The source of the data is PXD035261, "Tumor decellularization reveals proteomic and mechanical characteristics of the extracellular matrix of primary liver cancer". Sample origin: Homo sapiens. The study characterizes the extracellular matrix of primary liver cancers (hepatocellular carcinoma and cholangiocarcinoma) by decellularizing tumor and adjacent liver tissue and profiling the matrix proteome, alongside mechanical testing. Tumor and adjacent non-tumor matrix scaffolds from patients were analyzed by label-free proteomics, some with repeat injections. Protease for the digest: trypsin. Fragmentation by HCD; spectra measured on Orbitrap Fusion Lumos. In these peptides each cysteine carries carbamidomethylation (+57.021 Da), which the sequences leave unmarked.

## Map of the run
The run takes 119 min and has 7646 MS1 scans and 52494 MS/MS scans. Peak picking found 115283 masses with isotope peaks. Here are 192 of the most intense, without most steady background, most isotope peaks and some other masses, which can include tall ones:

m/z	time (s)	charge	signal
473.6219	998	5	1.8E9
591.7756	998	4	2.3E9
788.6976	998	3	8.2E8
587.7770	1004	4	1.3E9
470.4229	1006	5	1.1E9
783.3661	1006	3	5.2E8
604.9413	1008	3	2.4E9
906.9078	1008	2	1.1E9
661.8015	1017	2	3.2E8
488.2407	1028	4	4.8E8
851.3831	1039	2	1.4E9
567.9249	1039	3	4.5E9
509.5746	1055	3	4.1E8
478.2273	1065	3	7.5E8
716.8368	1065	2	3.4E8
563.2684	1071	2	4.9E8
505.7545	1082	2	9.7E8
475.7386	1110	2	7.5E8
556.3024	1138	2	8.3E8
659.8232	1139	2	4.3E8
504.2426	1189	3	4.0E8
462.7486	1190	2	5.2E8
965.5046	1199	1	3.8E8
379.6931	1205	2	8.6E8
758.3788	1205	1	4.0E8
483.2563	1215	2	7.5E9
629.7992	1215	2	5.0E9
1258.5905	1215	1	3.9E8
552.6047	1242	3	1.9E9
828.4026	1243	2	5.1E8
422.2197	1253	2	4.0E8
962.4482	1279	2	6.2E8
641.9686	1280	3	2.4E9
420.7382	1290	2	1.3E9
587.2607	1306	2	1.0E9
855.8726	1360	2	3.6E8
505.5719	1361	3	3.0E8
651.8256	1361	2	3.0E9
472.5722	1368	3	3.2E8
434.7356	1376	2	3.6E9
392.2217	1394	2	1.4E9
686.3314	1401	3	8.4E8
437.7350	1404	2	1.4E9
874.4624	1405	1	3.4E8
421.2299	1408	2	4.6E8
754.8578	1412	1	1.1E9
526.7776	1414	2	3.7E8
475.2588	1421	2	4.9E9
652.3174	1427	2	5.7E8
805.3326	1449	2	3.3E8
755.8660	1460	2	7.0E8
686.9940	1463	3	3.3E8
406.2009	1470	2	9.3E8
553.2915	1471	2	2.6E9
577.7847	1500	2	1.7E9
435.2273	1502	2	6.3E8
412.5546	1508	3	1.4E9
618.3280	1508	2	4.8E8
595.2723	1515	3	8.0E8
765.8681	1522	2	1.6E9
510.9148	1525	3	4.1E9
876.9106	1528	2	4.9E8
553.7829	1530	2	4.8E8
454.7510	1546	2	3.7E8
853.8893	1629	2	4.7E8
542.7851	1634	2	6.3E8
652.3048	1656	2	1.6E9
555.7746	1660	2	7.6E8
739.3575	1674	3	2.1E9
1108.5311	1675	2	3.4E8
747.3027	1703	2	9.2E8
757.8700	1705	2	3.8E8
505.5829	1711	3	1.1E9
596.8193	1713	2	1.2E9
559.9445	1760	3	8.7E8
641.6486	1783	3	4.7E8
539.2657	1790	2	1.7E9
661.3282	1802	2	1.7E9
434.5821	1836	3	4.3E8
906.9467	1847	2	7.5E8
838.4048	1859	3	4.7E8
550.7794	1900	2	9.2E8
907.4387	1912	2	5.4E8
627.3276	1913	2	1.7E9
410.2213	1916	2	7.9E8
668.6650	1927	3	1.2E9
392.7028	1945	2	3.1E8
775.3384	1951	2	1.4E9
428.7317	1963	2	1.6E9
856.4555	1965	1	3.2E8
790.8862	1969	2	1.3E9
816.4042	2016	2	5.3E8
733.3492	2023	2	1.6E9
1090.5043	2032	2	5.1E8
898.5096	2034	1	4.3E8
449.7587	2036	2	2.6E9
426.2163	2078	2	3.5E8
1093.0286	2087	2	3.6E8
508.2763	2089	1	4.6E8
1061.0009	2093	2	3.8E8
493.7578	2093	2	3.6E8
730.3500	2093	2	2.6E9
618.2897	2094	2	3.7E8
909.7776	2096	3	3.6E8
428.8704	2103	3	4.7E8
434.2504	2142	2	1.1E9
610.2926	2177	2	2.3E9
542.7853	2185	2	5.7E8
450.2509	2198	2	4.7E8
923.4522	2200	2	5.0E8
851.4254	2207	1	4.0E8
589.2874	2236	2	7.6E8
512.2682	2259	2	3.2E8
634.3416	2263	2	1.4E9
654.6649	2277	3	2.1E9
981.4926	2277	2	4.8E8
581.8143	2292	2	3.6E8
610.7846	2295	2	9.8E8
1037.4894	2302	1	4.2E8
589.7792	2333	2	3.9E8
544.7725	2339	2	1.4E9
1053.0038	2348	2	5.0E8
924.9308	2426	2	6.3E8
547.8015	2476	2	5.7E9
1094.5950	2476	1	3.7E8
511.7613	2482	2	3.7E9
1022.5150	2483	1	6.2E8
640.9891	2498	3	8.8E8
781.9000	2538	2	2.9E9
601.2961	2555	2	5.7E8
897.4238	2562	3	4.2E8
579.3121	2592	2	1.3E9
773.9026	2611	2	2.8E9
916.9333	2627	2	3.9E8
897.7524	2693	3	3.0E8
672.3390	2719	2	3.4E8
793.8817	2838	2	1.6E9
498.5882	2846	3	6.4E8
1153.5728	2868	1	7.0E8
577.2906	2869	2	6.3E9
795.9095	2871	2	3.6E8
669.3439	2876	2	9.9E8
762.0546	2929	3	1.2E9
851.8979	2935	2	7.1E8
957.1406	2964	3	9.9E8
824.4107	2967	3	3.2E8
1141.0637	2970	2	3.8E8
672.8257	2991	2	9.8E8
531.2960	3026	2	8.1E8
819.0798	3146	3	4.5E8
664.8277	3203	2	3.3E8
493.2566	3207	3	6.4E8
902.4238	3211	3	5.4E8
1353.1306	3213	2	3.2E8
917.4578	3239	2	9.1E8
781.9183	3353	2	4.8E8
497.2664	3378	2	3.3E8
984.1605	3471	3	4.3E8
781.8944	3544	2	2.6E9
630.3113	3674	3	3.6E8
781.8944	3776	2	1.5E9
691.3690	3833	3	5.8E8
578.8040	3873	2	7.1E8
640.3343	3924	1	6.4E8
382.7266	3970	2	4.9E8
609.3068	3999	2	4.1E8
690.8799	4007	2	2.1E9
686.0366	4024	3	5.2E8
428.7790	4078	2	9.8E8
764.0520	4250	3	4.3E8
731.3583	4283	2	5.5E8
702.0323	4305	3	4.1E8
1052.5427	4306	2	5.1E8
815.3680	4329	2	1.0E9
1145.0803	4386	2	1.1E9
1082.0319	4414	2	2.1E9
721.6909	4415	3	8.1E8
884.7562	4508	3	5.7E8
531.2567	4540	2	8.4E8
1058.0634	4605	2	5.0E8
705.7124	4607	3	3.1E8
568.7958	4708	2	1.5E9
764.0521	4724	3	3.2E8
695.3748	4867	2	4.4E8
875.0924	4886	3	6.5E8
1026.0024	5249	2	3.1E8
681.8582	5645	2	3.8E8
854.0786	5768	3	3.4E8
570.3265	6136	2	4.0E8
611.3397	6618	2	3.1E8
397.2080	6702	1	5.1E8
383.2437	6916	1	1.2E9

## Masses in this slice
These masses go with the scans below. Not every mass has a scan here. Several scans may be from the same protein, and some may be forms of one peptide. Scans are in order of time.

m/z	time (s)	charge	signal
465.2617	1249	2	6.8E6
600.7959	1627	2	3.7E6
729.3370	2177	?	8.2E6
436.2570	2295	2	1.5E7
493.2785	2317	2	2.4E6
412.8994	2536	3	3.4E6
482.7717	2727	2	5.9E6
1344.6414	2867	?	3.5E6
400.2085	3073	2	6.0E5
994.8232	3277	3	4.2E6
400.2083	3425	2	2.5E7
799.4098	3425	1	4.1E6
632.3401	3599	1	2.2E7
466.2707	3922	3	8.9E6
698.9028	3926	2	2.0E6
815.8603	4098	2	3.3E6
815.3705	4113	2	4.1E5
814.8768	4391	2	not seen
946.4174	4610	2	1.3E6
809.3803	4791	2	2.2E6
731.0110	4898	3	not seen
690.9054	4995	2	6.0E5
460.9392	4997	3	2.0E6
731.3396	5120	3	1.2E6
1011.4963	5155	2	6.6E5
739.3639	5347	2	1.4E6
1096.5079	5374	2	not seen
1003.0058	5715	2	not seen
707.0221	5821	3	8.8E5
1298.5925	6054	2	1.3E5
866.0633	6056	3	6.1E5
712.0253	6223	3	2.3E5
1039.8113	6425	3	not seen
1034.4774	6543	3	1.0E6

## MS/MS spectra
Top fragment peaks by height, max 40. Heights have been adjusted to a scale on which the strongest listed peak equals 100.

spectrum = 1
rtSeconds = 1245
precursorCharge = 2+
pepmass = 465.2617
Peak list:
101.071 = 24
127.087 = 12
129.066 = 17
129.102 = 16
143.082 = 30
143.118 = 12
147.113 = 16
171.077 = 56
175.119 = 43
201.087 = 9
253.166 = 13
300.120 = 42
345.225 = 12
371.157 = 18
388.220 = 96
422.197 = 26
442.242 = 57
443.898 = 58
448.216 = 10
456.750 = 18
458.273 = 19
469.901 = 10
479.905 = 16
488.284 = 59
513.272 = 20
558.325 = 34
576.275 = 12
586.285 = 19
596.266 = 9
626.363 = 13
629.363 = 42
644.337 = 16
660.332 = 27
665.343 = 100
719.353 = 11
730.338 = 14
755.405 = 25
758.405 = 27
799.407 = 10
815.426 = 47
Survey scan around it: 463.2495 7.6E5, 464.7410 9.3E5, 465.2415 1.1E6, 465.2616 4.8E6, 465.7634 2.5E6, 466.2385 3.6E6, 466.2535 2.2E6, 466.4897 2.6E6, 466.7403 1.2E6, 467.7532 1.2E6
Assignments: 175.119 = y1, 253.166 = b2-17, 442.242 = b4, 456.750 = parent-17^2, 488.284 = y4, 586.285 = y5-17, 626.363 = b6, 660.332 = y6, 755.405 = b7, 799.407 = y7-17
Assignment: IRGDALER, probability 0.99
From: Microfibril-associated glycoprotein 4 (MFAP4, P55083)

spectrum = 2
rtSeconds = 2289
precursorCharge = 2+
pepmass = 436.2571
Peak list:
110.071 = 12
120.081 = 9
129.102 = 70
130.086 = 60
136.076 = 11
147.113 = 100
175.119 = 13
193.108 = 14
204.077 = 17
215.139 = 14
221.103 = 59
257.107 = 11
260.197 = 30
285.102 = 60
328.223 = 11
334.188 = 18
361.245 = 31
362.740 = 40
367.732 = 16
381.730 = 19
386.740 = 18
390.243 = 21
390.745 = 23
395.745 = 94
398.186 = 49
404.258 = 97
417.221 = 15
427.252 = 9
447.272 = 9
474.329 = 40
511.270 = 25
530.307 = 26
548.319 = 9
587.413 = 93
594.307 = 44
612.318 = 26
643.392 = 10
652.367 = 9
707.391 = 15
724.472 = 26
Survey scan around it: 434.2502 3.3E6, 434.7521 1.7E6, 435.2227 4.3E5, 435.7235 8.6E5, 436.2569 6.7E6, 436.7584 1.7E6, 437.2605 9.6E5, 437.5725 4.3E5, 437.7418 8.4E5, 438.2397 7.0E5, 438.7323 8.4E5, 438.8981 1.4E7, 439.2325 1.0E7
Assignments: 110.071 = immonium H, 129.102 = y1-18, 130.086 = y1-17, 147.113 = y1, 215.139 = internal LT, 221.103 = b2-64, 257.107 = a2, 260.197 = y2, 285.102 = b2, 328.223 = internal LLT, 334.188 = b3-64, 361.245 = y3, 362.740 = y6^2, 398.186 = b3, 404.258 = parent-64^2, 427.252 = parent-18^2, 447.272 = b4-64, 474.329 = y4, 511.270 = b4, 548.319 = b5-64, 587.413 = y5, 594.307 = b5-18, 612.318 = b5, 707.391 = b6-18, 724.472 = y6
Assignment: M(ox)HLLTLK, probability 0.99
From: Microfibril-associated glycoprotein 4 (MFAP4, P55083)

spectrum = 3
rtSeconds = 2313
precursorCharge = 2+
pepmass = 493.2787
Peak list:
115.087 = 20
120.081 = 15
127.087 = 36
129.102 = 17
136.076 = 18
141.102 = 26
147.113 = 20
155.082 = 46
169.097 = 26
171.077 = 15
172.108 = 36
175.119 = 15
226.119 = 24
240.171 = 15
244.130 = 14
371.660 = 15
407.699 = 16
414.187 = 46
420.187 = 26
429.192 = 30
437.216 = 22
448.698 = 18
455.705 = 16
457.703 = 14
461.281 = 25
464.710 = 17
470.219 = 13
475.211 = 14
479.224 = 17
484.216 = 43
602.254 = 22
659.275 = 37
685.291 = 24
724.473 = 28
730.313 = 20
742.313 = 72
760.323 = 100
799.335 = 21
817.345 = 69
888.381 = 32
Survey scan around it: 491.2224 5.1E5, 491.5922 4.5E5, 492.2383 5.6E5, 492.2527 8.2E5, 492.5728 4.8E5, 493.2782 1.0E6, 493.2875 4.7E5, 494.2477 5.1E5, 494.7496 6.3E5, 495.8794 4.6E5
Assignments: 129.102 = y1-18, 147.113 = y1, 461.281 = parent-64^2, 724.473 = y6
Assignment: NM(ox)HLLTLK, probability 0.30; alternatively anything else, probability 0.70
From: Microfibril-associated glycoprotein 4 (MFAP4, P55083), if the peptide is right

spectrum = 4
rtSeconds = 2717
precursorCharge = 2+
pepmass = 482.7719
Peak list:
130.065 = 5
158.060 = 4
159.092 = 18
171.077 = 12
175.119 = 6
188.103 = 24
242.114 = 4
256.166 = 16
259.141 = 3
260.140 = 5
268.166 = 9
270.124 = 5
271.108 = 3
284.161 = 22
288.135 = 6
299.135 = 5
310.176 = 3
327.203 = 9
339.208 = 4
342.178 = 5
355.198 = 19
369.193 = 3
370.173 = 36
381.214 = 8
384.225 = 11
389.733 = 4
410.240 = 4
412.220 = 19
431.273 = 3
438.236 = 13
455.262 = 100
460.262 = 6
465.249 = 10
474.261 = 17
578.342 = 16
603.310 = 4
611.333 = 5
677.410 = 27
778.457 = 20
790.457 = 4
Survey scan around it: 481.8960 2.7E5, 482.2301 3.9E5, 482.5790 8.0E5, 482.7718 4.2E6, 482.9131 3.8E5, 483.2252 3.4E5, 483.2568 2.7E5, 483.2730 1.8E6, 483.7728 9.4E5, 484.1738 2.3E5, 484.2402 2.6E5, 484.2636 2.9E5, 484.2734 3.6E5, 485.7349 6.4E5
Assignments: 159.092 = immonium W, 175.119 = y1, 260.140 = a2, 270.124 = b2-18, 288.135 = b2, 339.208 = y5^2, 369.193 = b3-18, 389.733 = y6^2, 431.273 = y3, 474.261 = parent-17^2, 578.342 = y4, 677.410 = y5, 778.457 = y6
Assignment: WTVFQKR, probability 0.99
From: Microfibril-associated glycoprotein 4 (MFAP4, P55083) (or a close relative)

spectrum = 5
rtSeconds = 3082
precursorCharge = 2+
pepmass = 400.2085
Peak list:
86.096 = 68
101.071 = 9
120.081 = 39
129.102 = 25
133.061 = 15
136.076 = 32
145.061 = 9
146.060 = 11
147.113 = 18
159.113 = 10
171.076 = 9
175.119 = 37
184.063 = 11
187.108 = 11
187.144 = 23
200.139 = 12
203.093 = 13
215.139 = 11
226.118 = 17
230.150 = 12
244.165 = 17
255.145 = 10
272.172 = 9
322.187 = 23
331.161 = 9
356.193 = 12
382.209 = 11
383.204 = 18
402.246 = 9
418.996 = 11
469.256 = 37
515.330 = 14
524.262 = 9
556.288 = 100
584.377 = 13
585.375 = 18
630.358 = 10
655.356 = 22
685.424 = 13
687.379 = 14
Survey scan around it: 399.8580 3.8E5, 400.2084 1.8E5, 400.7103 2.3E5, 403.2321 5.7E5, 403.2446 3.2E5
Assignments: 120.081 = immonium F, 145.061 = b2, 175.119 = y1, 226.118 = b3-18, 322.187 = y2, 331.161 = b4, 469.256 = y3, 556.288 = y4, 655.356 = y5
Assignment: GSVSFFR, probability 0.98
From: Microfibril-associated glycoprotein 4 (MFAP4, P55083)

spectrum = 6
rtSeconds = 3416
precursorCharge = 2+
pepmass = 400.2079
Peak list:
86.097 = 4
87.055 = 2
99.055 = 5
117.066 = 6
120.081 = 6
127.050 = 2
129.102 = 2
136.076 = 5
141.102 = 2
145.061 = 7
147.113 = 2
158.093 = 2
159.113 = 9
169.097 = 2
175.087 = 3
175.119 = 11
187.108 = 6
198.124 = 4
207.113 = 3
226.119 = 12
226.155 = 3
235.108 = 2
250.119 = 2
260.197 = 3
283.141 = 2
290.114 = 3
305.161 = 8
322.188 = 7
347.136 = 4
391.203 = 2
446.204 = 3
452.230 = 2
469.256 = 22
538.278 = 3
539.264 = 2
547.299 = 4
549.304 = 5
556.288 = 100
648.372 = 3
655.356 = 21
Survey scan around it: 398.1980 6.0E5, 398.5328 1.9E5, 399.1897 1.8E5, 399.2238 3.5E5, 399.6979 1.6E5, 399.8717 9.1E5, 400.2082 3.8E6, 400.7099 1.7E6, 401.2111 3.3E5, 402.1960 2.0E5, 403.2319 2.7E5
Same precursor as scan 5, but 6 min later. The peaks in common include scan 5's b2, y1, y2, y3, y4 and y5.
Assignments: 117.066 = a2, 120.081 = immonium F, 127.050 = b2-18, 145.061 = b2, 158.093 = y1-17, 159.113 = internal SV-28, 169.097 = internal SV-18, 175.119 = y1, 187.108 = internal SV, 207.113 = internal SF-28, 226.119 = b3-18, 235.108 = internal SF, 305.161 = y2-17, 322.188 = y2, 391.203 = parent-18^2, 452.230 = y3-17, 469.256 = y3, 538.278 = y4-18, 539.264 = y4-17, 556.288 = y4, 655.356 = y5
Assignment: GSVSFFR, probability 0.99
From: Microfibril-associated glycoprotein 4 (MFAP4, P55083)

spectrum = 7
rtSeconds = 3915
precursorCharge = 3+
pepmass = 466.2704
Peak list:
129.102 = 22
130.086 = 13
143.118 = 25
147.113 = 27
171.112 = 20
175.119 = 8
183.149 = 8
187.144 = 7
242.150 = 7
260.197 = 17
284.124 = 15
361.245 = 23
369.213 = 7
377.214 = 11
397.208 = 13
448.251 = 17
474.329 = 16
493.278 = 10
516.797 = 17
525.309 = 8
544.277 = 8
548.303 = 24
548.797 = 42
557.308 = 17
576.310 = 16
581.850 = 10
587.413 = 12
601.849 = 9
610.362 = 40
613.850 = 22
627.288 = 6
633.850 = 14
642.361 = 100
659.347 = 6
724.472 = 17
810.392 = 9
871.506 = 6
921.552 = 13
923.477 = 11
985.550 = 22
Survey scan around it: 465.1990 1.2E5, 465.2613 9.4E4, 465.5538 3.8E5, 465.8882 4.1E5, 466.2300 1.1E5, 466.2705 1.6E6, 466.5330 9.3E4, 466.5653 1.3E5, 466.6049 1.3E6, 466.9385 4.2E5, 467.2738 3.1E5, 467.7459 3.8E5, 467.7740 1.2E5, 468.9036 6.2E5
Against scan 2, the neutral mass is about 525.29 Da heavier. Recurring here: that scan's y1, y2, y3, y4, y5 and y6. Shifted by that mass: that scan's b2 to 810.392 (b7 here), b3 to 923.477 (b8 here).
Assignments: 129.102 = y1-18, 130.086 = y1-17, 143.118 = a2, 147.113 = y1, 171.112 = b2, 242.150 = internal LQ, 260.197 = y2, 361.245 = y3, 474.329 = y4, 493.278 = y8^2, 525.309 = y9-64^2, 548.303 = y9-18^2, 548.797 = y9-17^2, 557.308 = y9^2, 581.850 = y10-64^2, 587.413 = y5, 610.362 = y11-64^2, 613.850 = y10^2, 633.850 = y11-17^2, 642.361 = y11^2, 724.472 = y6, 810.392 = b7, 871.506 = y7, 921.552 = y8-64, 923.477 = b8, 985.550 = y8
Assignment: LGLQNM(ox)HLLTLK, probability 0.99
From: Microfibril-associated glycoprotein 4 (MFAP4, P55083)

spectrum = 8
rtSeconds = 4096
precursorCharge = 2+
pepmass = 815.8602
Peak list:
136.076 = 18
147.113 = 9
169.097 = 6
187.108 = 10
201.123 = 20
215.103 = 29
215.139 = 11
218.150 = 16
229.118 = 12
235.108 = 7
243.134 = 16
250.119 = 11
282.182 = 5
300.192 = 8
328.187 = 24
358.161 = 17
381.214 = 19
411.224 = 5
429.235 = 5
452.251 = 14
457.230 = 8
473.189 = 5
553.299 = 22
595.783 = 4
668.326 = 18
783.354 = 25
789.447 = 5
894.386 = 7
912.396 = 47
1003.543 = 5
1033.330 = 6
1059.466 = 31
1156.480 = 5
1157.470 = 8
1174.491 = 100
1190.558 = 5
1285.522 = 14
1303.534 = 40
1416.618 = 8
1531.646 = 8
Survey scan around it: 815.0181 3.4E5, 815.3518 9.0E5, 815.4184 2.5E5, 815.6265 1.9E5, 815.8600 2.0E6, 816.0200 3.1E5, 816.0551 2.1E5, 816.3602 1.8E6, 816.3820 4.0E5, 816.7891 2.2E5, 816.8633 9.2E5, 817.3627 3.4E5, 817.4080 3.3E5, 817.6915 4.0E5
Assignments: 136.076 = immonium Y, 147.113 = y1, 187.108 = a2, 201.123 = y2-17, 215.103 = b2, 215.139 = internal LE-28, 218.150 = y2, 229.118 = internal DL, 235.108 = internal AY, 243.134 = internal LE, 300.192 = a3, 328.187 = b3, 358.161 = internal DLE, 381.214 = y3, 429.235 = a4, 452.251 = y4, 457.230 = b4, 473.189 = internal DLED, 553.299 = y5, 668.326 = y6, 783.354 = y7, 894.386 = y8-18, 912.396 = y8, 1059.466 = y9, 1156.480 = y10-18, 1157.470 = y10-17, 1174.491 = y10, 1285.522 = y11-18, 1303.534 = y11, 1416.618 = y12, 1531.646 = y13
Assignment: VDLEDFEN(deam)N(deam)TAYAK, probability 0.99
From: Microfibril-associated glycoprotein 4 (MFAP4, P55083)

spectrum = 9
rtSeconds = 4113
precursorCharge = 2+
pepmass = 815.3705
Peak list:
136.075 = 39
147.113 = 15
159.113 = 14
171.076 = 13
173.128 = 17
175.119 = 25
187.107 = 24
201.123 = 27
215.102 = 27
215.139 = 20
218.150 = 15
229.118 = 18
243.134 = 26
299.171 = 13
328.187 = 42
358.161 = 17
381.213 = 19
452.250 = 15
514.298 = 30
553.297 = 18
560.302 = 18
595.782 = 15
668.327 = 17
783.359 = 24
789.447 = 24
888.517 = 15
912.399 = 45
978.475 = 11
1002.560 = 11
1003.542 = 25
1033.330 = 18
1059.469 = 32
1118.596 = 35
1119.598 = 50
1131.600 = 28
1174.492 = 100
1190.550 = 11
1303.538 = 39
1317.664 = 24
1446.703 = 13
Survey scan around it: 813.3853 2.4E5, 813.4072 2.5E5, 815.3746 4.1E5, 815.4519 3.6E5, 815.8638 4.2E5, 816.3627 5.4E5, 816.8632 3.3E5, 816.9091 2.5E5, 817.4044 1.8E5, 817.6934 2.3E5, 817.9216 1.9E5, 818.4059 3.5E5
Relative to scan 8, the neutral mass is about 0.98 Da lighter. Shared peaks include that scan's b2, b3, y1, y2, y3, y4, y5 and y6.
Assignments: 136.075 = immonium Y, 147.113 = y1, 187.107 = a2, 201.123 = y2-17, 215.102 = b2, 218.150 = y2, 328.187 = b3, 358.161 = internal DLE, 381.213 = y3, 452.250 = y4, 553.297 = y5, 668.327 = y6
Assignment: VDLEDFENN(deam)TAYAK, probability 0.90; alternatively VDLEDFEN(deam)NTAYAK, probability 0.05
The peaks do not settle the modification site.
From: Microfibril-associated glycoprotein 4 (MFAP4, P55083)

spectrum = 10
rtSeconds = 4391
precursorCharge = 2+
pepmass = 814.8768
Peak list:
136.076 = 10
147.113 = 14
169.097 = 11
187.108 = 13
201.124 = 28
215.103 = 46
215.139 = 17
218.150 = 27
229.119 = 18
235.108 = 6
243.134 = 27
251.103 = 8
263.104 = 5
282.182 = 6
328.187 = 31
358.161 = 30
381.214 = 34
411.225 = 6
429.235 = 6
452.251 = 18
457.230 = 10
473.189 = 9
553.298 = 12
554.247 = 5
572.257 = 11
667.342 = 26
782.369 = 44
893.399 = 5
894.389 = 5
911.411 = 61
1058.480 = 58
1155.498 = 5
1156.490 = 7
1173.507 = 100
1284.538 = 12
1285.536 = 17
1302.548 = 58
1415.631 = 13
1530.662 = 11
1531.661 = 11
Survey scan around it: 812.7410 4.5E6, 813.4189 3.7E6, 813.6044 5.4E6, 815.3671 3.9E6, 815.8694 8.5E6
Compared with scan 9, this peptide measures about 0.99 Da lighter. Shared peaks include scan 9's b2, b3, y1, y2, y3, y4 and y5. Shifted by that mass: scan 9's y6 to 667.342.
Assignments: 136.076 = immonium Y, 147.113 = y1, 187.108 = a2, 201.124 = y2-17, 215.103 = b2, 218.150 = y2, 328.187 = b3, 358.161 = internal DLE, 381.214 = y3, 429.235 = a4, 452.251 = y4, 457.230 = b4, 473.189 = internal DLED, 553.298 = y5, 554.247 = b5-18, 572.257 = b5, 667.342 = y6, 893.399 = y8-17, 1155.498 = y10-17, 1284.538 = y11-17, 1285.536 = y11-17 M+1
Assignment: VDLEDFENNTAYAK, probability 0.99
From: Microfibril-associated glycoprotein 4 (MFAP4, P55083)

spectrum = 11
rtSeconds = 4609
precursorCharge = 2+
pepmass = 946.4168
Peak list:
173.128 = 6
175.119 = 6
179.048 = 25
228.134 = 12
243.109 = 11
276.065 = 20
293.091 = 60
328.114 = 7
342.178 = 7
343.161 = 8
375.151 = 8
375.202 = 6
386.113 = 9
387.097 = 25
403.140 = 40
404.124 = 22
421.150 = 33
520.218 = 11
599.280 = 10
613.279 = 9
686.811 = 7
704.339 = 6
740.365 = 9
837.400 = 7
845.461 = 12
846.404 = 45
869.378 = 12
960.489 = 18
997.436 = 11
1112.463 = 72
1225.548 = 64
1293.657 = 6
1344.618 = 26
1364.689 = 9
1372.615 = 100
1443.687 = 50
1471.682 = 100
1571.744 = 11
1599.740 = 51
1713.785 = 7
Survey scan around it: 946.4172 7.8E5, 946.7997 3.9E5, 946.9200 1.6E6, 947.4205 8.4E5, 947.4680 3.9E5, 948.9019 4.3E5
Assignments: 179.048 = y1, 228.134 = internal VQ, 243.109 = internal QN, 276.065 = y2-17, 293.091 = y2, 342.178 = internal VQN, 375.202 = internal FVQ, 403.140 = y3-18, 404.124 = y3-17, 421.150 = y3, 520.218 = y4, 613.279 = b10^2, 686.811 = b11^2, 869.378 = b7, 997.436 = b8, 1112.463 = b9, 1225.548 = b10, 1344.618 = a11, 1372.615 = b11, 1443.687 = a12, 1471.682 = b12, 1571.744 = a13, 1599.740 = b13, 1713.785 = b14
Assignment: FSTFDRDQDLFVQNC, probability 0.99
From: Microfibril-associated glycoprotein 4 (MFAP4, P55083)

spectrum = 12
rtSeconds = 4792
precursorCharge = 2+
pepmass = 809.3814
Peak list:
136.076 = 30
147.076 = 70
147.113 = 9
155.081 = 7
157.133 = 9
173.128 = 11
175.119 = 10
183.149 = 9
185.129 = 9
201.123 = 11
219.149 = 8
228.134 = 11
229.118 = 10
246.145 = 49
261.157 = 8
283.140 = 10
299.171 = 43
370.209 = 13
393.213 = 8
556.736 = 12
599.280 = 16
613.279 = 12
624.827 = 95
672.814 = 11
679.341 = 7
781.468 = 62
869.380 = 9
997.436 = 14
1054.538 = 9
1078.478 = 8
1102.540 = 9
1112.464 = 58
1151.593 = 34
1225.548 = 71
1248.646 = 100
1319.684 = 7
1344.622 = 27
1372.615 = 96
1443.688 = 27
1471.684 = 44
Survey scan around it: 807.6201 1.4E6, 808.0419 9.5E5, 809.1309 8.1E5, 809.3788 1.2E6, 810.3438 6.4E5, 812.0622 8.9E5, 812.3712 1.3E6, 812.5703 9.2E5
Against scan 11, this peptide measures about 274.07 Da lighter. The peaks in common include that scan's b7, b8, b9, b10, b10^2, b11 and b12. Moved by the same mass: that scan's y3 to 147.076 (y1 here), y4 to 246.145 (y2 here).
Assignments: 147.076 = y1, 228.134 = y2-18, 229.118 = y2-17, 246.145 = y2, 393.213 = y3, 556.736 = b9^2, 613.279 = b10^2, 869.380 = b7, 997.436 = b8, 1112.464 = b9, 1225.548 = b10, 1344.622 = a11, 1372.615 = b11, 1443.688 = a12, 1471.684 = b12
Assignment: FSTFDRDQDLFVQ, probability 0.99
From: Microfibril-associated glycoprotein 4 (MFAP4, P55083)

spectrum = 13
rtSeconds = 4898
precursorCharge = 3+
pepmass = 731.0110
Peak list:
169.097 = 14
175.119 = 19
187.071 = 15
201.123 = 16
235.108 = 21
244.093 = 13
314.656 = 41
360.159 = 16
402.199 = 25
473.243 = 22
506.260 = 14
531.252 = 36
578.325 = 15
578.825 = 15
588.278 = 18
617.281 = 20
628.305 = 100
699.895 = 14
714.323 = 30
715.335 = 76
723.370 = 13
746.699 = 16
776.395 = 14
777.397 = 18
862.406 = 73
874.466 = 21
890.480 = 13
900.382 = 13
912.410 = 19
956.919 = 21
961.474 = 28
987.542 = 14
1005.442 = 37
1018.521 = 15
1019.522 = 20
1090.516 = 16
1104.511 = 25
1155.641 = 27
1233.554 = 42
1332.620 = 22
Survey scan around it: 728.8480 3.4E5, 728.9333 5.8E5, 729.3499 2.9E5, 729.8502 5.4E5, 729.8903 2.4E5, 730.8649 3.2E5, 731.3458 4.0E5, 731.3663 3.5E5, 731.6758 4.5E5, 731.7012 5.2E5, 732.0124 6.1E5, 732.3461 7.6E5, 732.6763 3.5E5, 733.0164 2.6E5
Assignments: no assignments
Assignment: no reliable match

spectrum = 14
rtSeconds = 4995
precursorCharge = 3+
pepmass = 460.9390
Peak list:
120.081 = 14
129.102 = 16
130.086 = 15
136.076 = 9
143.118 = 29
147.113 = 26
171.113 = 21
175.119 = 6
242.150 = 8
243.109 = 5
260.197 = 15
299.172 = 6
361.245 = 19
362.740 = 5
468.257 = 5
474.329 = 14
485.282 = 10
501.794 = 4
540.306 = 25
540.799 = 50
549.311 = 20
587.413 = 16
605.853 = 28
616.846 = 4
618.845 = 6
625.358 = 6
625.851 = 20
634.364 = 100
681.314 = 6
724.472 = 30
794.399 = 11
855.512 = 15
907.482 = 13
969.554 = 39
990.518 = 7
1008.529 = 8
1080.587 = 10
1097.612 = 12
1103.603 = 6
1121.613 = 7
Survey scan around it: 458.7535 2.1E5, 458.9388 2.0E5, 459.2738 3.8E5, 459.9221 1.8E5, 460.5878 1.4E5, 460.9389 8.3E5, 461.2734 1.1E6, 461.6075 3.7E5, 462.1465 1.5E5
Compared with scan 7, the neutral mass is about 15.99 Da lighter. Shared peaks include that scan's b2, y1, y2, y3, y4, y5 and y6. Moved by the same mass, divided by the ion's charge: scan 7's b7 to 794.399, b8 to 907.482, y7 to 855.512, y8 to 969.554, y8^2 to 485.282.
Assignments: 129.102 = y1-18, 130.086 = y1-17, 143.118 = a2, 147.113 = y1, 171.113 = b2, 242.150 = internal LQ, 243.109 = internal QN, 260.197 = y2, 299.172 = internal GLQ, 361.245 = y3, 362.740 = y6^2, 474.329 = y4, 485.282 = y8^2, 540.306 = y9-18^2, 540.799 = y9-17^2, 549.311 = y9^2, 587.413 = y5, 605.853 = y10^2, 625.358 = y11-18^2, 625.851 = y11-17^2, 634.364 = y11^2, 724.472 = y6, 794.399 = b7, 855.512 = y7, 907.482 = b8, 969.554 = y8, 1080.587 = y9-17, 1097.612 = y9, 1103.603 = b10-18, 1121.613 = b10
Assignment: LGLQNMHLLTLK, probability 0.99
From: Microfibril-associated glycoprotein 4 (MFAP4, P55083)

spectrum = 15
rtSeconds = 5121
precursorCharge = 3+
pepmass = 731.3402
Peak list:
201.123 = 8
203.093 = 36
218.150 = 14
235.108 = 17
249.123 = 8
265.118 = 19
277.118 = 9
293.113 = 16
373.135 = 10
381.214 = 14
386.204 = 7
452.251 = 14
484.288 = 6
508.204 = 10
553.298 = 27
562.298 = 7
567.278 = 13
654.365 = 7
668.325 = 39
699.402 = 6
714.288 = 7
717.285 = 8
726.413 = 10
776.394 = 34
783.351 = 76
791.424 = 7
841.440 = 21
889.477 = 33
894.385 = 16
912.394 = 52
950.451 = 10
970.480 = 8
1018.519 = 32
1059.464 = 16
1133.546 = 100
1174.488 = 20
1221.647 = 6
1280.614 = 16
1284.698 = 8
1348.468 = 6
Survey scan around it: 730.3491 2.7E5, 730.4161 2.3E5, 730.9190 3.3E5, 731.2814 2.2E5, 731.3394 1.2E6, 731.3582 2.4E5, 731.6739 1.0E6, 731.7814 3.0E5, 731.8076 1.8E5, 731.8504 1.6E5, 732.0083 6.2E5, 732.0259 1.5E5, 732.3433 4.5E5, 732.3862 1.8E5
Relative to scan 8, the neutral mass is about 561.29 Da heavier. The peaks in common include scan 8's y3, y4, y5, y6, y7, y8, y9 and y10. Shifted by that mass: that scan's b2 to 776.394 (b6 here), b3 to 889.477 (b7 here), b4 to 1018.519 (b8 here).
Assignments: 201.123 = y2-17, 218.150 = y2, 235.108 = internal AY, 249.123 = internal FE-28, 265.118 = a2, 277.118 = internal FE, 293.113 = b2, 381.214 = y3, 452.251 = y4, 484.288 = internal LRVD, 553.298 = y5, 562.298 = b4, 567.278 = b9^2, 668.325 = y6, 776.394 = b6, 783.351 = y7, 889.477 = b7, 894.385 = y8-18, 912.394 = y8, 950.451 = y16^2, 1018.519 = b8, 1059.464 = y9, 1133.546 = b9, 1174.488 = y10, 1280.614 = b10
Assignment: YELRVDLEDFEN(deam)N(deam)TAYAK, probability 0.99
From: Microfibril-associated glycoprotein 4 (MFAP4, P55083)

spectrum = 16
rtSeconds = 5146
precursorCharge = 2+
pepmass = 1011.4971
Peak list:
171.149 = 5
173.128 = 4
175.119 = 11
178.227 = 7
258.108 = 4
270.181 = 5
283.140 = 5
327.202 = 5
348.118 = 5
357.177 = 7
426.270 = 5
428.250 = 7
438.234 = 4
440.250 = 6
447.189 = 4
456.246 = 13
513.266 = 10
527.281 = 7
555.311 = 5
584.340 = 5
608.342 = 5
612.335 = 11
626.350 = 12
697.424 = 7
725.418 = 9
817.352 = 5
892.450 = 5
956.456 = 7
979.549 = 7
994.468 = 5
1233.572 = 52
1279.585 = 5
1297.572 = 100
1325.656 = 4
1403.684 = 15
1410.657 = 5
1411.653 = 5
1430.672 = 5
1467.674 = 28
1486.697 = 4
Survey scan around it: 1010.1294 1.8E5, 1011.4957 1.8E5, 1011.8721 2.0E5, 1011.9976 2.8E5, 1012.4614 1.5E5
Assignments: 171.149 = a2, 175.119 = y1, 258.108 = internal AQ(deam)G, 270.181 = b3, 327.202 = internal GVGI, 357.177 = internal VAQ(deam)G, 428.250 = a5, 438.234 = b5-18, 456.246 = b5, 555.311 = b6, 584.340 = a7, 612.335 = b7, 697.424 = a8, 725.418 = b8, 892.450 = y8-64, 956.456 = y8, 1233.572 = y11-64, 1297.572 = y11, 1403.684 = y13-64, 1410.657 = y12, 1411.653 = y12 M+1, 1467.674 = y13
Assignment: VVAQ(deam)GVGIPEDSIFTM(ox)ADR, probability 0.85; alternatively anything else, probability 0.15
From: Protein AMBP (AMBP, P02760)

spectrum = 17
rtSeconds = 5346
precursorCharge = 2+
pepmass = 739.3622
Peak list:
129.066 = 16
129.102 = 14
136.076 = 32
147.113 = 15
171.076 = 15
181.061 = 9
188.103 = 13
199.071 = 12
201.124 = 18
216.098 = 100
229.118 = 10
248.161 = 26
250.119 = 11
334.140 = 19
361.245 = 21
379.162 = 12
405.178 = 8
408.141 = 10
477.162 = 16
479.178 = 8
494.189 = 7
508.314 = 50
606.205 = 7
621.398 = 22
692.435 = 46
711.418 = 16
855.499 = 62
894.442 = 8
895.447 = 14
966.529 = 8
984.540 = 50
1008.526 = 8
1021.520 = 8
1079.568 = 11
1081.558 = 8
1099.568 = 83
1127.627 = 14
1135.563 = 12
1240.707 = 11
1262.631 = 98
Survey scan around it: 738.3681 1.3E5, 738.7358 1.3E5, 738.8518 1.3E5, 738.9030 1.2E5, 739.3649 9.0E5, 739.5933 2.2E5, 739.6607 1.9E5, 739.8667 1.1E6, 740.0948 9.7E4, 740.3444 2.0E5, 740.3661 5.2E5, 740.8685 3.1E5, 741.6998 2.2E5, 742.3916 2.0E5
Assignments: 129.102 = y1-18, 136.076 = immonium Y, 147.113 = y1, 188.103 = a2, 199.071 = b2-17, 216.098 = b2, 248.161 = y2, 361.245 = y3, 379.162 = b3, 408.141 = internal YDE, 477.162 = b4-17, 479.178 = internal DEYA, 494.189 = b4, 508.314 = y4, 606.205 = b5-17, 621.398 = y5, 692.435 = y6, 855.499 = y7, 966.529 = y8-18, 984.540 = y8, 1081.558 = y9-18, 1099.568 = y9, 1262.631 = y10
Assignment: TNYDEYAIFLTK, probability 0.99
From: Protein AMBP (AMBP, P02760)

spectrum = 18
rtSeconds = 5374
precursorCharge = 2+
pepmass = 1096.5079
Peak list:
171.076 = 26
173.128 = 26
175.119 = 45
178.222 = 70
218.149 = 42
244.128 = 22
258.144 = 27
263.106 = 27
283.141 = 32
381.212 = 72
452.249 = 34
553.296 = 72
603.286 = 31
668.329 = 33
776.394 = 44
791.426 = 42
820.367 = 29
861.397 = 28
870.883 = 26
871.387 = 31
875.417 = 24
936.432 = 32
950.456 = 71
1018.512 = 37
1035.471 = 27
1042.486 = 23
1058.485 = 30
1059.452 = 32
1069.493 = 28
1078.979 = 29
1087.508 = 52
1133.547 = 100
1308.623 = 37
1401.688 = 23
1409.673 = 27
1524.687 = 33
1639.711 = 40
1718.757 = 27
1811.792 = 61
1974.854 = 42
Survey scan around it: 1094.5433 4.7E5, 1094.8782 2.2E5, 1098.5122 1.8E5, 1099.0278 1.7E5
Same neutral mass as scan 15, in a different charge state, but 4 min later. The peaks in common include that scan's b9, y2, y3, y4, y5, y6, y9 and y16^2.
Assignments: 218.149 = y2, 381.212 = y3, 452.249 = y4, 553.296 = y5, 668.329 = y6, 776.394 = b6, 820.367 = b13^2, 870.883 = b14^2, 871.387 = b14^2 M+1, 950.456 = y16^2, 1018.512 = b8, 1059.452 = y9, 1087.508 = parent-18^2, 1133.547 = b9, 1409.673 = b11, 1524.687 = b12, 1639.711 = b13, 1811.792 = b15, 1974.854 = b16
Assignment: YELRVDLEDFEN(deam)N(deam)TAYAK, probability 0.99
From: Microfibril-associated glycoprotein 4 (MFAP4, P55083)

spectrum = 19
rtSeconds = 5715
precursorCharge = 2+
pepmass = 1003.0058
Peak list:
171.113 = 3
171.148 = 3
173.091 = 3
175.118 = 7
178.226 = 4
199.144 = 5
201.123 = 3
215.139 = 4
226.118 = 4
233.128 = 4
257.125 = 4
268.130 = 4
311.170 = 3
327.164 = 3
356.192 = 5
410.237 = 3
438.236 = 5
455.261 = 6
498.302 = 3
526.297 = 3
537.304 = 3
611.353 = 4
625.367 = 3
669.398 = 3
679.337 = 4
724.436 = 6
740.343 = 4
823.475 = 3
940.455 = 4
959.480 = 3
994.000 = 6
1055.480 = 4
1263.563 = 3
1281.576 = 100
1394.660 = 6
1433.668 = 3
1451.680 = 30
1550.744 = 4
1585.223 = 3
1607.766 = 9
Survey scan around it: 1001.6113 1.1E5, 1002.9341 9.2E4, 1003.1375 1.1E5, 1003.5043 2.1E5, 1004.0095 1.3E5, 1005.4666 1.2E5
Assignments: 171.113 = internal VA, 171.148 = a2, 175.118 = y1, 199.144 = b2, 201.123 = internal SI, 257.125 = internal AQG, 356.192 = internal VAQG, 438.236 = b5-17, 455.261 = b5, 537.304 = b6-17, 611.353 = b7, 724.436 = b8, 740.343 = y6, 940.455 = y8, 994.000 = parent-18^2, 1055.480 = y9, 1263.563 = y11-18, 1281.576 = y11, 1394.660 = y12, 1433.668 = y13-18, 1451.680 = y13, 1550.744 = y14, 1607.766 = y15
Assignment: VVAQGVGIPEDSIFTMADR, probability 0.99
From: Protein AMBP (AMBP, P02760)

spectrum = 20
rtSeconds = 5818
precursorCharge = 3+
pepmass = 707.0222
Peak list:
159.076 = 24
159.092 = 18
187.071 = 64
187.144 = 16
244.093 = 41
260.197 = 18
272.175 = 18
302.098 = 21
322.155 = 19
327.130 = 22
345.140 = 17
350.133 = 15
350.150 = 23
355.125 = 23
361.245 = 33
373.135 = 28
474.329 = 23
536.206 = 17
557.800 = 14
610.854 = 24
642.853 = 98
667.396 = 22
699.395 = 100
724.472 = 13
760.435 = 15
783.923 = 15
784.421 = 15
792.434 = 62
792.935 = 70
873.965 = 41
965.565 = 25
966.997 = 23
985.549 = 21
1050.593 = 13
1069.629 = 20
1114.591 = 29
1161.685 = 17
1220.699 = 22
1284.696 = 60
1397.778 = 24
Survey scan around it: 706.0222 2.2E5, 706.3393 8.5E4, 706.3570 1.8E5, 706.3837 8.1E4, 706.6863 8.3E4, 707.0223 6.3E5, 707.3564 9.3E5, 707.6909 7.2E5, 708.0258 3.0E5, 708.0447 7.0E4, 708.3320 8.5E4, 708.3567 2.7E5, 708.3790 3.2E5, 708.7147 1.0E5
Compared with scan 7, the neutral mass is about 722.26 Da heavier. Shared peaks include that scan's y2, y3, y4, y6 and y8.
Assignments: 159.076 = a2, 159.092 = immonium W, 187.071 = b2, 244.093 = b3, 260.197 = y2, 302.098 = internal DGE, 322.155 = internal YW-28, 345.140 = a4, 350.133 = internal GEY, 350.150 = internal YW, 355.125 = b4-18, 361.245 = y3, 373.135 = b4, 474.329 = y4, 557.800 = y9^2, 610.854 = y11-64^2, 642.853 = y11^2, 667.396 = y12-64^2, 699.395 = y12^2, 724.472 = y6, 760.435 = y13-64^2, 783.923 = y13-17^2, 784.421 = y13-17^2 M+1, 792.434 = y13^2, 792.935 = y13^2 M+1, 873.965 = y14^2, 966.997 = y16^2, 985.549 = y8, 1050.593 = y9-64, 1114.591 = y9, 1220.699 = y11-64, 1284.696 = y11, 1397.778 = y12
Assignment: ADGEYWLGLQ(deam)NM(ox)HLLTLK, probability 0.95
From: Microfibril-associated glycoprotein 4 (MFAP4, P55083)

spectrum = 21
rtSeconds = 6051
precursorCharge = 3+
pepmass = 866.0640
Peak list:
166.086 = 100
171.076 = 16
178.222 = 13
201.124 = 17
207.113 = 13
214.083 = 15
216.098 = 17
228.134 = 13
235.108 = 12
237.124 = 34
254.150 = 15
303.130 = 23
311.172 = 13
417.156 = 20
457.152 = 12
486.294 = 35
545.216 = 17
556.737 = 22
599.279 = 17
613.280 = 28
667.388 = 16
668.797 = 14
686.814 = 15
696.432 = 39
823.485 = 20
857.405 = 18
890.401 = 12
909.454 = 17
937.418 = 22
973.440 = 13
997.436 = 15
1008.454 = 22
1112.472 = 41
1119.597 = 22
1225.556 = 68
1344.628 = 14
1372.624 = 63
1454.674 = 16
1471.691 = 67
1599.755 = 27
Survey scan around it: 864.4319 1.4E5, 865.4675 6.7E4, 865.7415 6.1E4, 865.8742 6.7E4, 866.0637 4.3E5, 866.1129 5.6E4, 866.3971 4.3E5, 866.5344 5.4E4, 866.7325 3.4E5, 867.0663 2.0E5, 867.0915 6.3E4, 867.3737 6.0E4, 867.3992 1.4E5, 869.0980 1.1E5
Against scan 11, the neutral mass is about 704.35 Da heavier. The peaks in common include that scan's b8, b9, b10, b10^2, b11, b11^2, b12 and b13.
Assignments: 166.086 = y1, 201.124 = internal LS, 207.113 = a2, 216.098 = internal SGA, 228.134 = internal VQ, 235.108 = b2, 237.124 = y2, 303.130 = internal SSGA, 417.156 = internal NCAA, 556.737 = b9^2, 613.280 = b10^2, 686.814 = b11^2, 857.405 = b14^2, 937.418 = b15^2, 997.436 = b8, 1008.454 = b17^2, 1112.472 = b9, 1225.556 = b10, 1344.628 = a11, 1372.624 = b11, 1454.674 = b12-17, 1471.691 = b12, 1599.755 = b13
Assignment: FSTFDRDQDLFVQNCAALSSGAF, probability 0.99
From: Microfibril-associated glycoprotein 4 (MFAP4, P55083)

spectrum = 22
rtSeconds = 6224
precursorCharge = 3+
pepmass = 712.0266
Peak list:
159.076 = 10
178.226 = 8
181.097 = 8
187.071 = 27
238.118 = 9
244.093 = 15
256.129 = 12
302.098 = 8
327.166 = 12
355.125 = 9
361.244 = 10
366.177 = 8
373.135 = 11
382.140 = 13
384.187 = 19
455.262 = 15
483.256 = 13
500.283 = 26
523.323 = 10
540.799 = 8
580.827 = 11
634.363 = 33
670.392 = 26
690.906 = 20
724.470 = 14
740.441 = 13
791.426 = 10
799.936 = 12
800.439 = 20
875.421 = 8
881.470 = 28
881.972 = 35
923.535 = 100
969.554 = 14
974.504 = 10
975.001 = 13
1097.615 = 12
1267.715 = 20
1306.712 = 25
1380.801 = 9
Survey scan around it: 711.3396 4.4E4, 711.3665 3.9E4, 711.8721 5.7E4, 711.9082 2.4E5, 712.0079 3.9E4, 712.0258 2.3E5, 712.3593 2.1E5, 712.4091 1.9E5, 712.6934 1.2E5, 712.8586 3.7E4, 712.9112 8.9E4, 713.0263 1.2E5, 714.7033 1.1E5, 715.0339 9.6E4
Against scan 14, this peptide measures about 753.26 Da heavier. Recurring here: scan 14's y3, y6, y8, y9 and y11^2.
Assignments: 159.076 = a2, 187.071 = b2, 244.093 = b3, 302.098 = internal DGE, 355.125 = b4-18, 361.244 = y3, 373.135 = b4, 540.799 = y9-17^2, 634.363 = y11^2, 690.906 = y12^2, 724.470 = y6, 791.426 = y13-17^2, 799.936 = y13^2, 800.439 = y13^2 M+1, 881.470 = y14^2, 881.972 = y14^2 M+1, 969.554 = y8, 974.504 = y16^2, 975.001 = y16^2 M+1, 1097.615 = y9, 1267.715 = y11, 1380.801 = y12
Assignment: ADGEYW(diox)LGLQNMHLLTLK, probability 0.90
From: Microfibril-associated glycoprotein 4 (MFAP4, P55083)

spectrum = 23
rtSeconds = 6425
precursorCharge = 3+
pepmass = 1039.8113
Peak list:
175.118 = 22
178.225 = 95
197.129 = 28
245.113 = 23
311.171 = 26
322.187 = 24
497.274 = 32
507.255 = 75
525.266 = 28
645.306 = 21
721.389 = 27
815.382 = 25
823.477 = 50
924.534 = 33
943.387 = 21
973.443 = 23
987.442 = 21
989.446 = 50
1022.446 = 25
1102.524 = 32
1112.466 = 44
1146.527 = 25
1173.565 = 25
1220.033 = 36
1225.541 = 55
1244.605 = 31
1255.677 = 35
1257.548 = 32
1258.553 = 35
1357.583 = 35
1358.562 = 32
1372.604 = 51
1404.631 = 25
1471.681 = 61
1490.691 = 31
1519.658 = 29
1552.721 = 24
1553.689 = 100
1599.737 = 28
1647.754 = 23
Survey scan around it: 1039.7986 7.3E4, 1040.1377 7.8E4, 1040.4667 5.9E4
Relative to scan 21, the neutral mass is about 521.24 Da heavier. Recurring here: that scan's b9, b10, b11, b12 and b13.
Assignments: 175.118 = y1, 322.187 = y2, 815.382 = y6, 989.446 = y8, 1102.524 = y9, 1112.466 = b9, 1173.565 = y10, 1225.541 = b10, 1244.605 = y11, 1372.604 = b11, 1404.631 = y12, 1471.681 = b12, 1599.737 = b13
Assignment: FSTFDRDQDLFVQNCAALSSGAFW(diox)FR, probability 0.85; alternatively anything else, probability 0.15
From: Microfibril-associated glycoprotein 4 (MFAP4, P55083)

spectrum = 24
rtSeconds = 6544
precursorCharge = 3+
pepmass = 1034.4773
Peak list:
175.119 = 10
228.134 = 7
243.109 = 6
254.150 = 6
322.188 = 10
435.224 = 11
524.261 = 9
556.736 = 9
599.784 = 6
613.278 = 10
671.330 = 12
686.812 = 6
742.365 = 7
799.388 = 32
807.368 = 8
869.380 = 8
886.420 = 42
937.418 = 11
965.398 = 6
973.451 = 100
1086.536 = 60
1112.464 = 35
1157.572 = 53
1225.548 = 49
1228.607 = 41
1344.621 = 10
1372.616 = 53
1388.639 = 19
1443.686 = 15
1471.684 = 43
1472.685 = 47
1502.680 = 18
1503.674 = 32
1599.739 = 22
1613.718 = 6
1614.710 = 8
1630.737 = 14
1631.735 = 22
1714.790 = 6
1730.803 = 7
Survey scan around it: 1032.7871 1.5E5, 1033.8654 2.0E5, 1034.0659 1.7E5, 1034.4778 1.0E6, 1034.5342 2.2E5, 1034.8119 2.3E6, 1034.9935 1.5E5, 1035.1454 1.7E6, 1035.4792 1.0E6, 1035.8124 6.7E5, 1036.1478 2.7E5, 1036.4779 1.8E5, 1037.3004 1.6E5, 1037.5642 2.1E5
Compared with scan 23, the neutral mass is about 16.00 Da lighter. The peaks in common include scan 23's b9, b10, b11, b12, b13, y1 and y2. Moved by the same mass: that scan's y6 to 799.388, y8 to 973.451, y9 to 1086.536, y10 to 1157.572, y11 to 1228.607.
Assignments: 175.119 = y1, 228.134 = internal VQ, 243.109 = internal QN, 322.188 = y2, 524.261 = y3, 556.736 = b9^2, 613.278 = b10^2, 671.330 = y4, 686.812 = b11^2, 742.365 = y5, 799.388 = y6, 807.368 = y14-17^2, 869.380 = b7, 886.420 = y7, 937.418 = b15^2, 973.451 = y8, 1086.536 = y9, 1112.464 = b9, 1157.572 = y10, 1225.548 = b10, 1228.607 = y11, 1344.621 = a11, 1372.616 = b11, 1388.639 = y12, 1443.686 = a12, 1471.684 = b12, 1472.685 = b12 M+1, 1502.680 = y13, 1503.674 = y13 M+1, 1599.739 = b13, 1613.718 = y14-17, 1614.710 = y14-17 M+1, 1630.737 = y14, 1631.735 = y14 M+1
Assignment: FSTFDRDQDLFVQNCAALSSGAFW(ox)FR, probability 0.90
From: Microfibril-associated glycoprotein 4 (MFAP4, P55083)

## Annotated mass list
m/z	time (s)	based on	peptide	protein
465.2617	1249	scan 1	IRGDALER	MFAP4
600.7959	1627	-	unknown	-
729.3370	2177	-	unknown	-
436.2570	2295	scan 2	M(ox)HLLTLK	MFAP4
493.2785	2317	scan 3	NM(ox)HLLTLK (only a guess)	MFAP4, if the peptide is right
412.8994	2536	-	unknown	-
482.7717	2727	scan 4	WTVFQKR	MFAP4 (or a close relative)
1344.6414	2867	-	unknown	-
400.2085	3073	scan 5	GSVSFFR	MFAP4
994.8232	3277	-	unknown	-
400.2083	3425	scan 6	GSVSFFR	MFAP4
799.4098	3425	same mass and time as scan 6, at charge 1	GSVSFFR	MFAP4
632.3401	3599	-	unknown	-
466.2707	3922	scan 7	LGLQNM(ox)HLLTLK	MFAP4
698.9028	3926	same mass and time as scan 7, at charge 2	LGLQNM(ox)HLLTLK	MFAP4
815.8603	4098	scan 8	VDLEDFEN(deam)N(deam)TAYAK	MFAP4
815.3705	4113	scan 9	VDLEDFENN(deam)TAYAK (site uncertain)	MFAP4
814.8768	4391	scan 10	VDLEDFENNTAYAK	MFAP4
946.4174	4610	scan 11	FSTFDRDQDLFVQNC	MFAP4
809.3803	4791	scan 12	FSTFDRDQDLFVQ	MFAP4
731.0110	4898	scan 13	unknown	-
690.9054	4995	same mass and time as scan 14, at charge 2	LGLQNMHLLTLK	MFAP4
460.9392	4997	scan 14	LGLQNMHLLTLK	MFAP4
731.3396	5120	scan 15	YELRVDLEDFEN(deam)N(deam)TAYAK	MFAP4
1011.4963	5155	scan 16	VVAQ(deam)GVGIPEDSIFTM(ox)ADR	AMBP
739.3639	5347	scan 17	TNYDEYAIFLTK	AMBP
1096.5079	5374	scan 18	YELRVDLEDFEN(deam)N(deam)TAYAK	MFAP4
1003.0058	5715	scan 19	VVAQGVGIPEDSIFTMADR	AMBP
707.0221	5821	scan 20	ADGEYWLGLQ(deam)NM(ox)HLLTLK	MFAP4
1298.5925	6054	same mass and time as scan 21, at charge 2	FSTFDRDQDLFVQNCAALSSGAF	MFAP4
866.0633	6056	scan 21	FSTFDRDQDLFVQNCAALSSGAF	MFAP4
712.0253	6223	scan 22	ADGEYW(diox)LGLQNMHLLTLK	MFAP4
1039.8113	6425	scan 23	FSTFDRDQDLFVQNCAALSSGAFW(diox)FR	MFAP4
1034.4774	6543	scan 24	FSTFDRDQDLFVQNCAALSSGAFW(ox)FR	MFAP4

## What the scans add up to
- Scans 1, 2, 4, 5, 6, 7, 8, 9, 10, 11, 12, 14, 15, 18, 20, 21, 22, 23 and 24: 12 peptides of Microfibril-associated glycoprotein 4 (MFAP4, P55083). These scans cover residues 25-32, 79-85, 88-94, 106-123, 126-143 and 185-210 of its 255 residues. 1 of the peptides could also come from a close relative. Scan 3 may belong here too.
- Scans 16, 17 and 19: 2 peptides of Protein AMBP (AMBP, P02760). These scans cover residues 125-136 and 167-185 of its 352 residues.